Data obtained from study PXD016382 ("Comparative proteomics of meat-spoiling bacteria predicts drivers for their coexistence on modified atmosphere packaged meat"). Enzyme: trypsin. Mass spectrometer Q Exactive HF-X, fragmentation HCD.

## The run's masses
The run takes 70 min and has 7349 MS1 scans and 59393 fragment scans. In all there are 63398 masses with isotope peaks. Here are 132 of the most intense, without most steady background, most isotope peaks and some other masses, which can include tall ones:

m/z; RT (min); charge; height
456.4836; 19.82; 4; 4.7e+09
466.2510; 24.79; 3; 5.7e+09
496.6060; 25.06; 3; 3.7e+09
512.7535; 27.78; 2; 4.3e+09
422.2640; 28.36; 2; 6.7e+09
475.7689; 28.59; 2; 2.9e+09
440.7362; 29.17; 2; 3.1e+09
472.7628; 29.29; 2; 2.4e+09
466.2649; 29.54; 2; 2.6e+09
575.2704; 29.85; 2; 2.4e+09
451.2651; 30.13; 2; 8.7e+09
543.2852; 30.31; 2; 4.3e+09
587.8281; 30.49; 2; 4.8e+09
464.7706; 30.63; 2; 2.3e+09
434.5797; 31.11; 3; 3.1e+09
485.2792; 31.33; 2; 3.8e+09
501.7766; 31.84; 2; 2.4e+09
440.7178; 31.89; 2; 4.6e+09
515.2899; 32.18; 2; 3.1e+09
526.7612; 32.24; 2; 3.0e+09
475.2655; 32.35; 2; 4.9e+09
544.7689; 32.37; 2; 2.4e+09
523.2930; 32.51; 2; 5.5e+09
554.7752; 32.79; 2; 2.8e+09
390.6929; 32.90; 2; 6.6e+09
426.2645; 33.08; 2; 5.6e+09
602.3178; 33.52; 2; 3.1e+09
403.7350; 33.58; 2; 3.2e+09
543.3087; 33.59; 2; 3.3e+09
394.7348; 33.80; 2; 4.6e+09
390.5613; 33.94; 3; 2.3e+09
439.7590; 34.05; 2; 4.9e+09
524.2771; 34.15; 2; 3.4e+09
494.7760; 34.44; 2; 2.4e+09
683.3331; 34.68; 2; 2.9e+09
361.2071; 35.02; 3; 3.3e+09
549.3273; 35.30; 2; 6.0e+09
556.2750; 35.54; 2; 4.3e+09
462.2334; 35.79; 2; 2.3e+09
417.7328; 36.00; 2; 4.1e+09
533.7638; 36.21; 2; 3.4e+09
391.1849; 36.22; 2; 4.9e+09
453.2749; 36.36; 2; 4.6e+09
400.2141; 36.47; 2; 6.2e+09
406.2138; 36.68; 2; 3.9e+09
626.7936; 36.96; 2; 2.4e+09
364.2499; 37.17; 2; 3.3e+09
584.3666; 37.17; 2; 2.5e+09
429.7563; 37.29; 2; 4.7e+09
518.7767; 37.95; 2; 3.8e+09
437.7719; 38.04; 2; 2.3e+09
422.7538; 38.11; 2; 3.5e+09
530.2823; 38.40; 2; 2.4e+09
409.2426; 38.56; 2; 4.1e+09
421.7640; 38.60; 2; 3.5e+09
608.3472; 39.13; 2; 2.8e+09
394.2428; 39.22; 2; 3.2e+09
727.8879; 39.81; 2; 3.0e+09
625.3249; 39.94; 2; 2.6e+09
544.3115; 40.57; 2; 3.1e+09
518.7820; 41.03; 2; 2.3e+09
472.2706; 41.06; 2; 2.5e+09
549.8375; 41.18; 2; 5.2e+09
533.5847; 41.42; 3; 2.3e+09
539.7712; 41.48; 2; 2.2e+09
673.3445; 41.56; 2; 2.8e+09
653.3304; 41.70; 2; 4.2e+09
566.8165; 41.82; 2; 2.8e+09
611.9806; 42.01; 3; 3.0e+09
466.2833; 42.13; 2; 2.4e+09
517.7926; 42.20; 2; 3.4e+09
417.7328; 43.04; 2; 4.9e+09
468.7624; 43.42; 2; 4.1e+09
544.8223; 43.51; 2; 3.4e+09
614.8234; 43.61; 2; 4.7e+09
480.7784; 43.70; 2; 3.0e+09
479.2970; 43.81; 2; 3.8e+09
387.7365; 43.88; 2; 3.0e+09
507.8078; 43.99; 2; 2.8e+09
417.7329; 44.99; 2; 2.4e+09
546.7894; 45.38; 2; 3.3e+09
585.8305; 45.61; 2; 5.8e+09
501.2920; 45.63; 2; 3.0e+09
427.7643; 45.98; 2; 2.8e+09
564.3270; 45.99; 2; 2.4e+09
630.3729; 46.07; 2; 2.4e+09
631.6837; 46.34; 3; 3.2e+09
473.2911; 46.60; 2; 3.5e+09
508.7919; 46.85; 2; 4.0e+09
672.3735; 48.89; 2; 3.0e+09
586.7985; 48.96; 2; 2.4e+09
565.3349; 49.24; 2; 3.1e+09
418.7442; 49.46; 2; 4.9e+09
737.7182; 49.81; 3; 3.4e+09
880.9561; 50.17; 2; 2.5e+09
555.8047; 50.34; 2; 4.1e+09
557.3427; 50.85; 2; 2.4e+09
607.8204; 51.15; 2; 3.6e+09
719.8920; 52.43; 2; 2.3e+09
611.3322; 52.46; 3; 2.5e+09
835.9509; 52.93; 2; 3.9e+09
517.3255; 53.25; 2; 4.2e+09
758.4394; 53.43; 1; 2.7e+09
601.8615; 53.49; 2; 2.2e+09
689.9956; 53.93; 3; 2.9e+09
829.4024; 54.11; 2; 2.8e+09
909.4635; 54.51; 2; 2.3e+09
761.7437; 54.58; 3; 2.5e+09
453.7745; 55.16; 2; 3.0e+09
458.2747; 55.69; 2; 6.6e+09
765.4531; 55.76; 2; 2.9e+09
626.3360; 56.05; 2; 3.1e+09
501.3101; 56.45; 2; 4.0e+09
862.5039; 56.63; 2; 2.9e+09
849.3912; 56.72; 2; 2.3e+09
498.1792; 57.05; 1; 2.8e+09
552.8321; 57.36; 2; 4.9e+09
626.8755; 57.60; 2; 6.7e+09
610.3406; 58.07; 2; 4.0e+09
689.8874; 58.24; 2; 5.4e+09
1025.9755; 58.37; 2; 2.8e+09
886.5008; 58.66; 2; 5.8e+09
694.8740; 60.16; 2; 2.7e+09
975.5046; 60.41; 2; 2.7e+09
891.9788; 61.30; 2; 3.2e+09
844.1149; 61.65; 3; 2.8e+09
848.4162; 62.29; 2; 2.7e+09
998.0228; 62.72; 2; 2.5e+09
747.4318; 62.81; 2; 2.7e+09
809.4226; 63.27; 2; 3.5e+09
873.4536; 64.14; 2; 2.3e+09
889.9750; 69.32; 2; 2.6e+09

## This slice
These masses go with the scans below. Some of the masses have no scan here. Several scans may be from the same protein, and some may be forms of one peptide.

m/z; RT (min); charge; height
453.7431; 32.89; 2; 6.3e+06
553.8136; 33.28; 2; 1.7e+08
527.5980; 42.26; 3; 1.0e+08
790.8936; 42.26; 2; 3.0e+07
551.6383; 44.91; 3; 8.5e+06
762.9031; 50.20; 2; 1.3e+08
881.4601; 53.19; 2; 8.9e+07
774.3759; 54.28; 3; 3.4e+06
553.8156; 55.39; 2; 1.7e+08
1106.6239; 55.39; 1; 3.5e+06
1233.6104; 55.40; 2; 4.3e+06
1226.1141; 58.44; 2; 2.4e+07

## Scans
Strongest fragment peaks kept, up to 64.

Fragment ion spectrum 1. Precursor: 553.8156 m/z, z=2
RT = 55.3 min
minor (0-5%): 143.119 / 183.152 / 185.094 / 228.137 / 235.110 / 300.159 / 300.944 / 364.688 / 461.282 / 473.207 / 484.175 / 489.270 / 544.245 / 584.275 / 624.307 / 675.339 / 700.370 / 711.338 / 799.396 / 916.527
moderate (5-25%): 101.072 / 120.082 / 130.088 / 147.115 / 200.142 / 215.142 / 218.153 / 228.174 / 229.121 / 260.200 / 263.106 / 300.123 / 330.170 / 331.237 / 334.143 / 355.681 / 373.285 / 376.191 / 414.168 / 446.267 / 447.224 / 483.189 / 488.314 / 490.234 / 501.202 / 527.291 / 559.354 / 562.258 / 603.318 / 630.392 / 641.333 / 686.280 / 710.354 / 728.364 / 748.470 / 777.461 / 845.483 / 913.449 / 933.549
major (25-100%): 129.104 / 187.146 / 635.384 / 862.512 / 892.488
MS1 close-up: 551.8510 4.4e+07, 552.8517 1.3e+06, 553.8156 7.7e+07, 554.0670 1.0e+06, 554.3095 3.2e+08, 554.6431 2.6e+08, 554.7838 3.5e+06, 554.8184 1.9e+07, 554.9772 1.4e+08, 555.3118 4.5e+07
Peptide call: TLDFALDIAK 99%
Protein: Aminopeptidase (KIJ12_03465, A0A9Q3SUZ0)
Assigned peaks:
imm(F): 120.082
y1-H2O: 129.104
y1-NH3: 130.088
y1: 147.115
a2: 187.146
y2-H2O: 200.142
b2: 215.142
y2: 218.153
internal ALD: 300.159
b3: 330.170
y3: 331.237
internal DFA: 334.143
internal LDF: 376.191
y4: 446.267
y5: 559.354
y6: 630.392
y7: 777.461
y8: 892.488
Likely interfering peptide: KVPSDNSANLFDLIK/3 at m/z 554.31, with b2 228.174, y2 260.200, y3 373.285, y4 488.314, b5 527.291, y5 635.384, b6 641.333, b7 728.364, y6 748.470, y7 862.512, b9 913.449, y8 933.549

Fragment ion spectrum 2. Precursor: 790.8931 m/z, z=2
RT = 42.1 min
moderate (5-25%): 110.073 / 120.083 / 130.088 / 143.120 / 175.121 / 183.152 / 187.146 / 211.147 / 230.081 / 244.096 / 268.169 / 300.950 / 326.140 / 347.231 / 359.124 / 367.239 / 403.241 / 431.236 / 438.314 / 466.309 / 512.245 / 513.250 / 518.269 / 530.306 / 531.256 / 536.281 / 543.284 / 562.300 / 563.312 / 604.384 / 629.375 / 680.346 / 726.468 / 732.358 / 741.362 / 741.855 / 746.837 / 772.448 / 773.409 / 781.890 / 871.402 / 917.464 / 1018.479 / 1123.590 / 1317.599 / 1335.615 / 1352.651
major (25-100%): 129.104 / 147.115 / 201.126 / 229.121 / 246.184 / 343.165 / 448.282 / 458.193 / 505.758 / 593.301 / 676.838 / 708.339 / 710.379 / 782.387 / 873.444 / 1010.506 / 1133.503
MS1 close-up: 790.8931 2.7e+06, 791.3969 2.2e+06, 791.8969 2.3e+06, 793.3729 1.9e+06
Peptide call: VENDIHYFDTTVK 99%
Protein: Aminopeptidase (KIJ12_03465, A0A9Q3SUZ0)
Assigned peaks:
imm(H): 110.073
imm(F): 120.083
y1-H2O: 129.104
y1-NH3: 130.088
y1: 147.115
a2: 201.126
b2: 229.121
internal ND: 230.081
internal EN: 244.096
y2: 246.184
b3-NH3: 326.140
b3: 343.165
y3: 347.231
internal END: 359.124
y4: 448.282
b4: 458.193
y8++: 505.758
y9++: 562.300
y5: 563.312
y11++: 676.838
a6: 680.346
b6: 708.339
y6: 710.379
y12-H2O++: 732.358
y12++: 741.362
precursor-H2O++: 781.890
precursor-H2O++ 13C: 782.387
b7: 871.402
y7: 873.444
y8: 1010.506
b8: 1018.479
y9: 1123.590
b9: 1133.503
b11-H2O: 1317.599

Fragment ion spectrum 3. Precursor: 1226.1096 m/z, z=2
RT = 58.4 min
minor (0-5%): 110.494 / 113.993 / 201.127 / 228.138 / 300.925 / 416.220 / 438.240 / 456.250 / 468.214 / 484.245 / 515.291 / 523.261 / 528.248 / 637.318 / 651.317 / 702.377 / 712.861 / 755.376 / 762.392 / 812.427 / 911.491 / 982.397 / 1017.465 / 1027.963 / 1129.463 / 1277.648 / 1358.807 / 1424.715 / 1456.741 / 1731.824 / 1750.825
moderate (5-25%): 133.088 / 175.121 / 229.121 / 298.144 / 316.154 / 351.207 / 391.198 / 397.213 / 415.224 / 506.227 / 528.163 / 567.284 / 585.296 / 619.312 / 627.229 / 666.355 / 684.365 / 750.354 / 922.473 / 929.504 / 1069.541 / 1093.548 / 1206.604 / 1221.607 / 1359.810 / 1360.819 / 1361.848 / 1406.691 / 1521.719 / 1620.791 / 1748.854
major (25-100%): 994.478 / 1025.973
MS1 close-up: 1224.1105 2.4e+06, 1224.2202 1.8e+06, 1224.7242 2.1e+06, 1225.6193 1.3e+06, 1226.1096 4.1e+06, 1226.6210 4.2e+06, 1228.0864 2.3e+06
Peptide call: DLSVSTVQVDGQQVPFMLDSER isolated at M+1 99%
Protein: Aminopeptidase (KIJ12_03465, A0A9Q3SUZ0)
Assigned peaks:
y1: 175.121
a2: 201.127
internal VQ: 228.138
b2: 229.121
b3-H2O: 298.144
b3: 316.154
y3: 391.198
b4-H2O: 397.213
b4: 415.224
internal STVQ: 416.220
b5-H2O: 484.245
y4: 506.227
b6-H2O: 585.296
y5: 619.312
b7-H2O: 684.365
b7: 702.377
y6: 750.354
b8-H2O: 812.427
b9-H2O: 911.491
b9: 929.504
y8: 994.478
y9: 1093.548
y10: 1221.607
y12: 1406.691
b14: 1456.741
y13: 1521.719
y14: 1620.791
y15-NH3: 1731.824
y15: 1748.854

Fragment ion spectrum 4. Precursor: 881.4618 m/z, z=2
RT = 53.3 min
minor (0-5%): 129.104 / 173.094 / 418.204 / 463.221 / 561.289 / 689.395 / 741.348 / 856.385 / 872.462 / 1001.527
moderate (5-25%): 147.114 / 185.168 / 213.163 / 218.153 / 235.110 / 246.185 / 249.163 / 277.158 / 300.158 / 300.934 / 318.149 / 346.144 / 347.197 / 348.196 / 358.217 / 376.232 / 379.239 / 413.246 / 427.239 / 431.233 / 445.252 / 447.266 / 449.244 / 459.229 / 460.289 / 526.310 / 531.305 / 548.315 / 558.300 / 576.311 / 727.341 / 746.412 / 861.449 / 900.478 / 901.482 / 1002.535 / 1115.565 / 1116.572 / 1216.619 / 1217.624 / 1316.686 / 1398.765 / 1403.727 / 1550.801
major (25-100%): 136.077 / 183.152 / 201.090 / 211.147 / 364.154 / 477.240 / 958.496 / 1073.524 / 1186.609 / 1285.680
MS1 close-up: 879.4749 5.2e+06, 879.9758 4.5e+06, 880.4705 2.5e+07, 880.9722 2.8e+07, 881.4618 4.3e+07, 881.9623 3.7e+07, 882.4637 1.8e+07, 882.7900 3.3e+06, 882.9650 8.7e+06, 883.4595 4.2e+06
Peptide call: EAYLVLDPDNTALEAK 99%
Protein: Aminopeptidase (KIJ12_03465, A0A9Q3SUZ0)
Assigned peaks:
y1-H2O: 129.104
imm(Y): 136.077
y1: 147.114
a2: 173.094
internal LV-CO: 185.168
b2: 201.090
internal LV: 213.163
y2: 218.153
internal AY: 235.110
internal YL-CO: 249.163
internal YL: 277.158
b3-H2O: 346.144
y3: 347.197
internal AYL: 348.196
b3: 364.154
internal AYLV: 447.266
a4: 449.244
b4-H2O: 459.229
b4: 477.240
a5: 548.315
b5-H2O: 558.300
b5: 576.311
b6: 689.395
y7: 746.412
y8: 861.449
precursor-H2O++: 872.462
b8: 901.482
y9: 958.496
y10: 1073.524
y11: 1186.609
y12: 1285.680
y13: 1398.765

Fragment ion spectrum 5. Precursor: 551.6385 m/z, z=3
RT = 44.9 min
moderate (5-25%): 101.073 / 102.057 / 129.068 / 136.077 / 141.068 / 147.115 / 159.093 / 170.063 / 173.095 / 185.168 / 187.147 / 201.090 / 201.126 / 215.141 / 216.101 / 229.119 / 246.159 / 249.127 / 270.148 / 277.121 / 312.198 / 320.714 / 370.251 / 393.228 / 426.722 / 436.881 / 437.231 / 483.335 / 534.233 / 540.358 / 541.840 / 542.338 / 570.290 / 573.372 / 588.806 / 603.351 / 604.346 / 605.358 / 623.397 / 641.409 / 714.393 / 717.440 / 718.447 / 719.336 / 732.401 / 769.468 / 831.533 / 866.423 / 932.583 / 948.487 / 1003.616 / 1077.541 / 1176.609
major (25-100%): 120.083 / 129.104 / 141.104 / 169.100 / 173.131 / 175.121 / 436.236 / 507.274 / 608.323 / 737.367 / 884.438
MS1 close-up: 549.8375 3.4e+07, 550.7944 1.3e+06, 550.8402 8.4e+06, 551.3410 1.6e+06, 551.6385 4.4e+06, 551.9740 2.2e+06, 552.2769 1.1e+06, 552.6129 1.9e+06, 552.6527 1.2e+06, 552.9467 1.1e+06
Peptide call: KQIIGTQFETNFAR 99%
Protein: Aminopeptidase (KIJ12_03465, A0A9Q3SUZ0)
Assigned peaks:
imm(Q): 101.073
imm(E): 102.057
imm(F): 120.083
y1: 175.121
internal TN: 216.101
y2: 246.159
internal FE-CO: 249.127
internal FE: 277.121
b6-H2O++: 312.198
b3: 370.251
y3: 393.228
b4: 483.335
y4: 507.274
b5: 540.358
y5: 608.323
b6-H2O: 623.397
b6: 641.409
y6: 737.367
b7: 769.468
y7-H2O: 866.423
y7: 884.438

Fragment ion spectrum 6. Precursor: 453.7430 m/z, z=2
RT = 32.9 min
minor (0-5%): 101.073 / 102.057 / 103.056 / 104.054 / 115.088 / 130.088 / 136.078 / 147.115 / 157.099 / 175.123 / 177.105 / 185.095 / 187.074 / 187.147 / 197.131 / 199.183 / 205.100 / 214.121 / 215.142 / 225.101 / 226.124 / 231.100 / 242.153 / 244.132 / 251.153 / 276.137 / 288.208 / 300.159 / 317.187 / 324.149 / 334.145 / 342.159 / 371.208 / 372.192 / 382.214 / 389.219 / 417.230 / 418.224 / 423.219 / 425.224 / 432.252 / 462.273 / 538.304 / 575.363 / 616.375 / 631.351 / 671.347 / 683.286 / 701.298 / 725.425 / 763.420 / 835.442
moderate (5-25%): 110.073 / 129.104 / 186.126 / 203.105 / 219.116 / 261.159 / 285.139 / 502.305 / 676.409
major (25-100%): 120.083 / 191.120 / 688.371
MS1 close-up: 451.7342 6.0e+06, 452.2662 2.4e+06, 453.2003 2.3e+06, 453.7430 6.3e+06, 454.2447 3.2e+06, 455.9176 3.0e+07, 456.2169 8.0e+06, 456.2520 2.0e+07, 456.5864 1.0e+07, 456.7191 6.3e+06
Peptide call: AFGELQNK 99%
Protein: Aminopeptidase (KIJ12_03465, A0A9Q3SUZ0)
Assigned peaks:
imm(Q): 101.073
imm(E): 102.057
imm(F): 120.083
y1-H2O: 129.104
y1-NH3: 130.088
y1: 147.115
internal FG-CO: 177.105
internal GE: 187.074
a2: 191.120
internal FG: 205.100
b2: 219.116
internal LQ: 242.153
y2-NH3: 244.132
y2: 261.159
b3: 276.137
internal GEL: 300.159
internal FGE: 334.145
y3-H2O: 371.208
y3-NH3: 372.192
y3: 389.219
y7++: 418.224
y4: 502.305
y5: 631.351
y6-NH3: 671.347
y6: 688.371
y7: 835.442

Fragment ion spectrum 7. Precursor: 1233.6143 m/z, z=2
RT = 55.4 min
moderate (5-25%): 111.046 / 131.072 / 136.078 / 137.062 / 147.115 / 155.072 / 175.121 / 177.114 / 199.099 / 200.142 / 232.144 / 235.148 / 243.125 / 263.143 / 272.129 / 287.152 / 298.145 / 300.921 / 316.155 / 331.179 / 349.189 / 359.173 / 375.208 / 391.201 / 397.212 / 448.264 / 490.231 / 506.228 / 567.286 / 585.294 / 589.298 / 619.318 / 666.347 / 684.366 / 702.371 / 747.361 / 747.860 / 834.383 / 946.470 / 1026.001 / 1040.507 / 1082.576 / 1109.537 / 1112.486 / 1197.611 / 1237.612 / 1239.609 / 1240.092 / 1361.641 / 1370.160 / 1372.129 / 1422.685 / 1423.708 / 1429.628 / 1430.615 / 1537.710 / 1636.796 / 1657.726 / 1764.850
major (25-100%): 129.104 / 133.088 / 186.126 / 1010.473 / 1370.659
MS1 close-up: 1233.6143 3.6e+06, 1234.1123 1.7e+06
Peptide call: DLSVSTVQVDGQQVPFM(+15.99)LDSER 99%
Protein: Aminopeptidase (KIJ12_03465, A0A9Q3SUZ0)
Assigned peaks:
y1: 175.121
internal VDG: 272.129
b3-H2O: 298.145
b3: 316.155
y3: 391.201
b4-H2O: 397.212
y4: 506.228
b6-H2O: 585.294
y5: 619.318
b7-H2O: 684.366
b7: 702.371
y8-CH4SO: 946.470
y8: 1010.473
y9: 1109.537
y10: 1237.612
y12: 1422.685
y13: 1537.710
y14: 1636.796
y15: 1764.850

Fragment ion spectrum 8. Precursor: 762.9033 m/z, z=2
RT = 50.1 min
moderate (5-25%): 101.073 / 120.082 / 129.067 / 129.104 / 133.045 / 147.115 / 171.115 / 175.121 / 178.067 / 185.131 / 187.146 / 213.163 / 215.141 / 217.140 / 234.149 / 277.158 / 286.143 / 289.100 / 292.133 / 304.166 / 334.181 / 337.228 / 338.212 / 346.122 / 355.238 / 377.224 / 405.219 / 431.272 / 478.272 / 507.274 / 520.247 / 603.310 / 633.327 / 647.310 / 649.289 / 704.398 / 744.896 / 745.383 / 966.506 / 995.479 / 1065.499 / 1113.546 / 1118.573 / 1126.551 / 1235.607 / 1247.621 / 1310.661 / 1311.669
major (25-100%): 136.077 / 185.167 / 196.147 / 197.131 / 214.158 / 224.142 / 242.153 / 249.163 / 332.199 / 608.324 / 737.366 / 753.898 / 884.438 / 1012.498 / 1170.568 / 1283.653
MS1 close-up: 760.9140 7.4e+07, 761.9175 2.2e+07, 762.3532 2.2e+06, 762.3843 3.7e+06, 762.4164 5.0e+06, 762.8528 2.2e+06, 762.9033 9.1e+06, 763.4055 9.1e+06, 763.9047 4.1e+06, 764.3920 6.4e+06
Relative to scan 5, this peptide measures about 128.10 Da lighter. Recurring here: scan 5's y1, y4, y5, y6 and y7. Moved by the same mass: that scan's b3 to 242.153 (b2 here), b4 to 355.238 (b3 here).
Peptide call: QIIGTQFETNFAR 99%
Protein: Aminopeptidase (KIJ12_03465, A0A9Q3SUZ0)
Assigned peaks:
a1: 101.073
imm(F): 120.082
internal IG: 171.115
y1: 175.121
a2: 214.158
b2-H2O: 224.142
b2: 242.153
b3-H2O: 337.228
b3-NH3: 338.212
b3: 355.238
y4: 507.274
y5: 608.324
y11-H2O++: 633.327
y6: 737.366
precursor-H2O++: 753.898
y7: 884.438
y8-NH3: 995.479
y8: 1012.498
y9: 1113.546
y10: 1170.568
y11: 1283.653

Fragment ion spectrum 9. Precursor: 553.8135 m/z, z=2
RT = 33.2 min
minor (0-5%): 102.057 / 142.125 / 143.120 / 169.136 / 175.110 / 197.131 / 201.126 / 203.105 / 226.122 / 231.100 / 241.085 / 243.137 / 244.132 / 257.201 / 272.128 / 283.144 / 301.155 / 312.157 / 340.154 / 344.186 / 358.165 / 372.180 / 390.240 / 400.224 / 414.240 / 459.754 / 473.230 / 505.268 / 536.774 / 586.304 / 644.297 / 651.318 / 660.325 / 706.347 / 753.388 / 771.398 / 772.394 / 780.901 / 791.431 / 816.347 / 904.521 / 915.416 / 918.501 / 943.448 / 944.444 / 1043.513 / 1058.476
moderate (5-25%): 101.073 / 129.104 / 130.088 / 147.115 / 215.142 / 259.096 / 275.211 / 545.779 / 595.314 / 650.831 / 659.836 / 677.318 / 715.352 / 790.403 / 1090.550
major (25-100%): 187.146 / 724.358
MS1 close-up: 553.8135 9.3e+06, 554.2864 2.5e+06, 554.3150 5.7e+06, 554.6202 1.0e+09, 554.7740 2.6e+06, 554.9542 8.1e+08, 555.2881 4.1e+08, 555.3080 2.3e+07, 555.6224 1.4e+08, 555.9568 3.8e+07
Peptide call: TTISGIAQTSK 90%
Protein: Aminopeptidase (KIJ12_03465, A0A9Q3SUZ0)
Assigned peaks:
y1-NH3: 130.088
y1: 147.115
a2: 175.110
b2: 203.105
y7-NH3++: 344.186
y8: 791.431
y9: 904.521

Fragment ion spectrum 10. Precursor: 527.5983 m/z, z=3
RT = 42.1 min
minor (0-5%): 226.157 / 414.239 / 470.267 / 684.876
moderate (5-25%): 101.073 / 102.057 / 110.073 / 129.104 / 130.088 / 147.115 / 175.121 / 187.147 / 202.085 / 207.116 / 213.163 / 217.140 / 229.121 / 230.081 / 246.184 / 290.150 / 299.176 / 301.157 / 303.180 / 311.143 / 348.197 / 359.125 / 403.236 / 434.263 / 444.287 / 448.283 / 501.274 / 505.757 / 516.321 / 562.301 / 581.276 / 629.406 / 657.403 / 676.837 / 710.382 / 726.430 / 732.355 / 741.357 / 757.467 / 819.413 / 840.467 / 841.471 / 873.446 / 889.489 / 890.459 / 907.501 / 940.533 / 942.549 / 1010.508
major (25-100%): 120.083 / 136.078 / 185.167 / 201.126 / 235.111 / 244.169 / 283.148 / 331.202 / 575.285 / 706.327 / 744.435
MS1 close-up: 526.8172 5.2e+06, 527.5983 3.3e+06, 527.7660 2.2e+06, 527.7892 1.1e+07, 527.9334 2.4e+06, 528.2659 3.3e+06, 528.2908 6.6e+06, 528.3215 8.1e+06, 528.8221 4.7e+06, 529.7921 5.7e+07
The same neutral mass as scan 2, at another charge and at about the same time. Recurring here: scan 2's y4, y6, y7, y8, y8++, y9++, y11++ and y12++.
Peptide call: VENDIHYFDTTVK 99%
Protein: Aminopeptidase (KIJ12_03465, A0A9Q3SUZ0)
Assigned peaks:
imm(E): 102.057
imm(H): 110.073
imm(F): 120.083
y1-H2O: 129.104
y1-NH3: 130.088
imm(Y): 136.078
y1: 147.115
a2: 201.126
b2: 229.121
y2: 246.184
internal END: 359.125
y4: 448.283
y8++: 505.757
y9++: 562.301
y11++: 676.837
y6: 710.382
y12-H2O++: 732.355
y12++: 741.357
y7: 873.446
y8: 1010.508

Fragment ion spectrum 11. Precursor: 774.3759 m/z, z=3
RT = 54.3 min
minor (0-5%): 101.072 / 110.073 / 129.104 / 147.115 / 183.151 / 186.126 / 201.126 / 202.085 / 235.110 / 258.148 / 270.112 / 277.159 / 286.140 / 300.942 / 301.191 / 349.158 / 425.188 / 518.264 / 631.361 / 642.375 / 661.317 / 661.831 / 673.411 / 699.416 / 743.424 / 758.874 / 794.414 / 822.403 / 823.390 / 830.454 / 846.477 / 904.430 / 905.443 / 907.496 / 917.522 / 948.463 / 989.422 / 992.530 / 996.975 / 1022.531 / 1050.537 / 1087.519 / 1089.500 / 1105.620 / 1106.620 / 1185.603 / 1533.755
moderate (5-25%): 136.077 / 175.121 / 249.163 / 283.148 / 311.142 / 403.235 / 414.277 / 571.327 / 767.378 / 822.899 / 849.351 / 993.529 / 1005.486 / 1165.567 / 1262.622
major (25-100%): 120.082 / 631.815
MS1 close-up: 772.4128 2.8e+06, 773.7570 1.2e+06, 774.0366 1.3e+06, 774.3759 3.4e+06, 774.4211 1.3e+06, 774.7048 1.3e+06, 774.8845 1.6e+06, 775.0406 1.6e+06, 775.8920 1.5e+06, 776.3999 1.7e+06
Peptide call: FYNSFQPNHYDIYLDIDR isolated at M+1 99%
Protein: Aminopeptidase (KIJ12_03465, A0A9Q3SUZ0)
Assigned peaks:
imm(Q): 101.072
imm(H): 110.073
imm(F): 120.082
imm(Y): 136.077
y1: 175.121
a2: 283.148
b2: 311.142
internal NSF: 349.158
y3: 403.235
b3: 425.188
y4: 518.264
y10++: 661.831
y12-NH3++: 758.874
y12++: 767.378
y6: 794.414
y13-H2O++: 822.403
y13-NH3++: 822.899
y7: 907.496
y15++: 948.463
y16-NH3++: 996.975
y16++: 1005.486
y8: 1022.531
y9: 1185.603
y12: 1533.755

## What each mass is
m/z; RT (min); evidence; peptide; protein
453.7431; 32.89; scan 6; AFGELQNK; Aminopeptidase (A0A9Q3SUZ0)
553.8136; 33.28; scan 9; TTISGIAQTSK; Aminopeptidase (A0A9Q3SUZ0)
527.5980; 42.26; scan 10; VENDIHYFDTTVK; Aminopeptidase (A0A9Q3SUZ0)
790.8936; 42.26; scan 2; VENDIHYFDTTVK; Aminopeptidase (A0A9Q3SUZ0)
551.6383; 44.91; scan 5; KQIIGTQFETNFAR; Aminopeptidase (A0A9Q3SUZ0)
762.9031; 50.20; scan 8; QIIGTQFETNFAR; Aminopeptidase (A0A9Q3SUZ0)
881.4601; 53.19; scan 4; EAYLVLDPDNTALEAK; Aminopeptidase (A0A9Q3SUZ0)
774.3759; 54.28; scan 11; FYNSFQPNHYDIYLDIDR isolated at M+1; Aminopeptidase (A0A9Q3SUZ0)
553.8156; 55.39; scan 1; TLDFALDIAK; Aminopeptidase (A0A9Q3SUZ0)
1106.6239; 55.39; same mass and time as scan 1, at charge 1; TLDFALDIAK; Aminopeptidase (A0A9Q3SUZ0)
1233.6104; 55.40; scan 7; DLSVSTVQVDGQQVPFM(+15.99)LDSER; Aminopeptidase (A0A9Q3SUZ0)
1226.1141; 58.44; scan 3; DLSVSTVQVDGQQVPFMLDSER isolated at M+1; Aminopeptidase (A0A9Q3SUZ0)

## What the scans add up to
- Scans 1, 2, 3, 4, 5, 6, 7, 8, 9, 10 and 11: 9 peptides of Aminopeptidase (KIJ12_03465, A0A9Q3SUZ0). These scans cover residues 7-24, 33-43, 50-71, 113-126, 164-176, 185-192, 214-223 and 265-280 of its 843 residues.